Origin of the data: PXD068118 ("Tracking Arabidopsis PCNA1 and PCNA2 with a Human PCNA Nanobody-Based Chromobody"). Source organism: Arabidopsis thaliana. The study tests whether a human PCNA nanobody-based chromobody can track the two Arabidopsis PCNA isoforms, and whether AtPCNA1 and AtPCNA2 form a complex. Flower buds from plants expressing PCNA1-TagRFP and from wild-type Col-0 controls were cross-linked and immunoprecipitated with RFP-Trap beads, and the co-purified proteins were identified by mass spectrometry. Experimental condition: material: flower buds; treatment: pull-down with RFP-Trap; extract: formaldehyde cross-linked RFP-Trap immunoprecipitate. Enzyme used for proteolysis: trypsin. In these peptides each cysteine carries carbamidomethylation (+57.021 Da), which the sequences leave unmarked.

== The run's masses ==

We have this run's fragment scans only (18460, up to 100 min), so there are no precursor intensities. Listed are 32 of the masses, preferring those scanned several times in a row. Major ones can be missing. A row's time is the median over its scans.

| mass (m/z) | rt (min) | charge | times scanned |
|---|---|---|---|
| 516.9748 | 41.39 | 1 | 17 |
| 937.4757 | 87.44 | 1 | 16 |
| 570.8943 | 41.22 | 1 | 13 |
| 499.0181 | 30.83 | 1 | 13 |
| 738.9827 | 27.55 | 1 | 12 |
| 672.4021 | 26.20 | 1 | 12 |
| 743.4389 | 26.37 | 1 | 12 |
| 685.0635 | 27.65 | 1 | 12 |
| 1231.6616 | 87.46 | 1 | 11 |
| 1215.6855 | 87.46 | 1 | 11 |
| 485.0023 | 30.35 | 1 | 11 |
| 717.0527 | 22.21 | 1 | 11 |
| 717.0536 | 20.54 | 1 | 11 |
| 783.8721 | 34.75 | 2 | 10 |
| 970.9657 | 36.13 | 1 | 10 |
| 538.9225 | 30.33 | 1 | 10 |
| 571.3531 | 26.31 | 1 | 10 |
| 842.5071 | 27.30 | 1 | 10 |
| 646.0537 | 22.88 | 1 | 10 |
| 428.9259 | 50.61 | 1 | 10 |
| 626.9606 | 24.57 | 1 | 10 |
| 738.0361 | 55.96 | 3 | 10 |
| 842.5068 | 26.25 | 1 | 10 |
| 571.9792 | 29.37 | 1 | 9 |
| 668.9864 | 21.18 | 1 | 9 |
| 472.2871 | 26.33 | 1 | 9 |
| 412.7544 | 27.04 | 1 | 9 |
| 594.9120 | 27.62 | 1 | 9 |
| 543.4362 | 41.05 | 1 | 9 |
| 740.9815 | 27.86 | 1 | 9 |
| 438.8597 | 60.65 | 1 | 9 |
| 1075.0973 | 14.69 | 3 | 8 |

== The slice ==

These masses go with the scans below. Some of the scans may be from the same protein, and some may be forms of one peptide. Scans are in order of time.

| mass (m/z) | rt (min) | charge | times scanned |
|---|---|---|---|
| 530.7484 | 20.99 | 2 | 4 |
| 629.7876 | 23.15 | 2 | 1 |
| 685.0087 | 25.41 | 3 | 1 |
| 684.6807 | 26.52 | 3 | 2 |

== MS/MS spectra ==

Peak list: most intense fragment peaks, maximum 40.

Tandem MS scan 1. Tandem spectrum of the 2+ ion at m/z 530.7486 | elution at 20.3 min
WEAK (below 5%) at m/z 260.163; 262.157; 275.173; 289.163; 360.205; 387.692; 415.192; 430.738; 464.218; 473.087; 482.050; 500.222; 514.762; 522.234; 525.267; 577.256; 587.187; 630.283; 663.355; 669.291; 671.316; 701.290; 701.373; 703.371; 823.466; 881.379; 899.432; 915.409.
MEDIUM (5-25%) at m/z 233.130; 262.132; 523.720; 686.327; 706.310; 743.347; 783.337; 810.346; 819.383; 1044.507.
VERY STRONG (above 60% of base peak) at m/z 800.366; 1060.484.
Peak labels: no ion series assigned
Possible peptides: no reliable match

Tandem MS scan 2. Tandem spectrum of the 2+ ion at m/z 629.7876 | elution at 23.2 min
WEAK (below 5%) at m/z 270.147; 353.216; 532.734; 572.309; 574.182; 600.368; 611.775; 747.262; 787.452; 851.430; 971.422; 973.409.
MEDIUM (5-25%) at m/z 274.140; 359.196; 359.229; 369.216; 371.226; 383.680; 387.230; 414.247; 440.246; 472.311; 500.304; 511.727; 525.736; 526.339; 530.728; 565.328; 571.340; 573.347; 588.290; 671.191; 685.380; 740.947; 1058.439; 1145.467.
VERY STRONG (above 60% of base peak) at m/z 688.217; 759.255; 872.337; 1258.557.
Peak labels: y7 872.337 | y6 759.255 | precursor 1258.557 | y9 1058.439 | y10 1145.467 | b5 500.304 | a5 472.311 | int(SSV) 274.140 | b3-H2O 270.147
Possible peptides:
1. ISSVLCDYQSS (high)
From: Acetyl-coenzyme A carboxylase carboxyl transferase subunit beta, chloroplastic (accD, P56765)

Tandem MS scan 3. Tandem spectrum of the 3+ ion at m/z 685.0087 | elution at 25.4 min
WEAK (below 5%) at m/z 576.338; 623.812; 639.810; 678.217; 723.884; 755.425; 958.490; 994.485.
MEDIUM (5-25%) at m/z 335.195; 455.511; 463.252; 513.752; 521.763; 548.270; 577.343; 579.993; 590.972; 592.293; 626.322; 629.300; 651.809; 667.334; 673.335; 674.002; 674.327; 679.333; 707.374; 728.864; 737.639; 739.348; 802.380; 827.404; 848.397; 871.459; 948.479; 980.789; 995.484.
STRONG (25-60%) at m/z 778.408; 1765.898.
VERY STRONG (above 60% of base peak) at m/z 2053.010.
Peak labels: precursor 2053.010 | y7 778.408 | y16 1765.898 | y6 707.374 | y3 335.195 | precursor-NH3+++ 679.333 | b14++ 739.348 | b12-H2O++ 629.300 | b6-NH3 626.322 | y10++ 548.270 | y4 463.252 | b10-NH3++ 521.763 | b8 871.459 | b9 958.490 | y5 576.338 | y9 994.485
Possible peptides:
1. SAELNKEVSTN[+0.9840]TAMIQTSK (fairly high)

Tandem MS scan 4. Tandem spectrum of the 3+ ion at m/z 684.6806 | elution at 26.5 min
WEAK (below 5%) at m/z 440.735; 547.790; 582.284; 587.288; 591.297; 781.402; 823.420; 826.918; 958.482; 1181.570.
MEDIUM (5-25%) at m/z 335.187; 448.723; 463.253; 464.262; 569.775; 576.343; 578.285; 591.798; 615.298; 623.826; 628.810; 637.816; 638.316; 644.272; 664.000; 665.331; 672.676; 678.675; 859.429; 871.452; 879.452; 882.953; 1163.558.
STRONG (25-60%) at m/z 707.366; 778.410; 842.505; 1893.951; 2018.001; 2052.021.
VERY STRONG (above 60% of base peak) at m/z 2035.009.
Relative to scan 3, this peptide measures about 0.98 Da lighter. The peaks in common include scan 3's b8, b9, y3, y4, y5, y6 and y7. Moved by the same mass, divided by the ion's charge: scan 3's y10++ to 547.790.
Peak labels: precursor 2052.021 | y6 707.366 | y17 1893.951 | y7 778.410 | b12++ isotope 638.316 | b12++ 637.816 | b8 871.452 | y11-H2O 1163.558 | y4 463.253 | precursor-H2O+++ 678.675 | y5 576.343 | y3 335.187 | b12-H2O++ 628.810 | b16++ 859.429 | y8 879.452 | b11-H2O++ 578.285 | y11++ isotope 591.798 | y16++ 882.953 | y10++ 547.790 | y11-H2O++ 582.284 | b11++ 587.288 | y11++ 591.297 | b9 958.482 | y11 1181.570
Possible peptides:
1. SAELNKEVSTNTAMIQTSK (high)

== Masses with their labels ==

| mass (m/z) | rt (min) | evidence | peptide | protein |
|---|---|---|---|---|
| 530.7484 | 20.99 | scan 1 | no label | - |
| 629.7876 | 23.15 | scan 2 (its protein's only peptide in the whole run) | ISSVLCDYQSS | accD (rests on one peptide) |
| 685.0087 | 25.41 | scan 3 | SAELNKEVSTN[+0.9840]TAMIQTSK | - |
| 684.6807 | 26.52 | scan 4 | SAELNKEVSTNTAMIQTSK | - |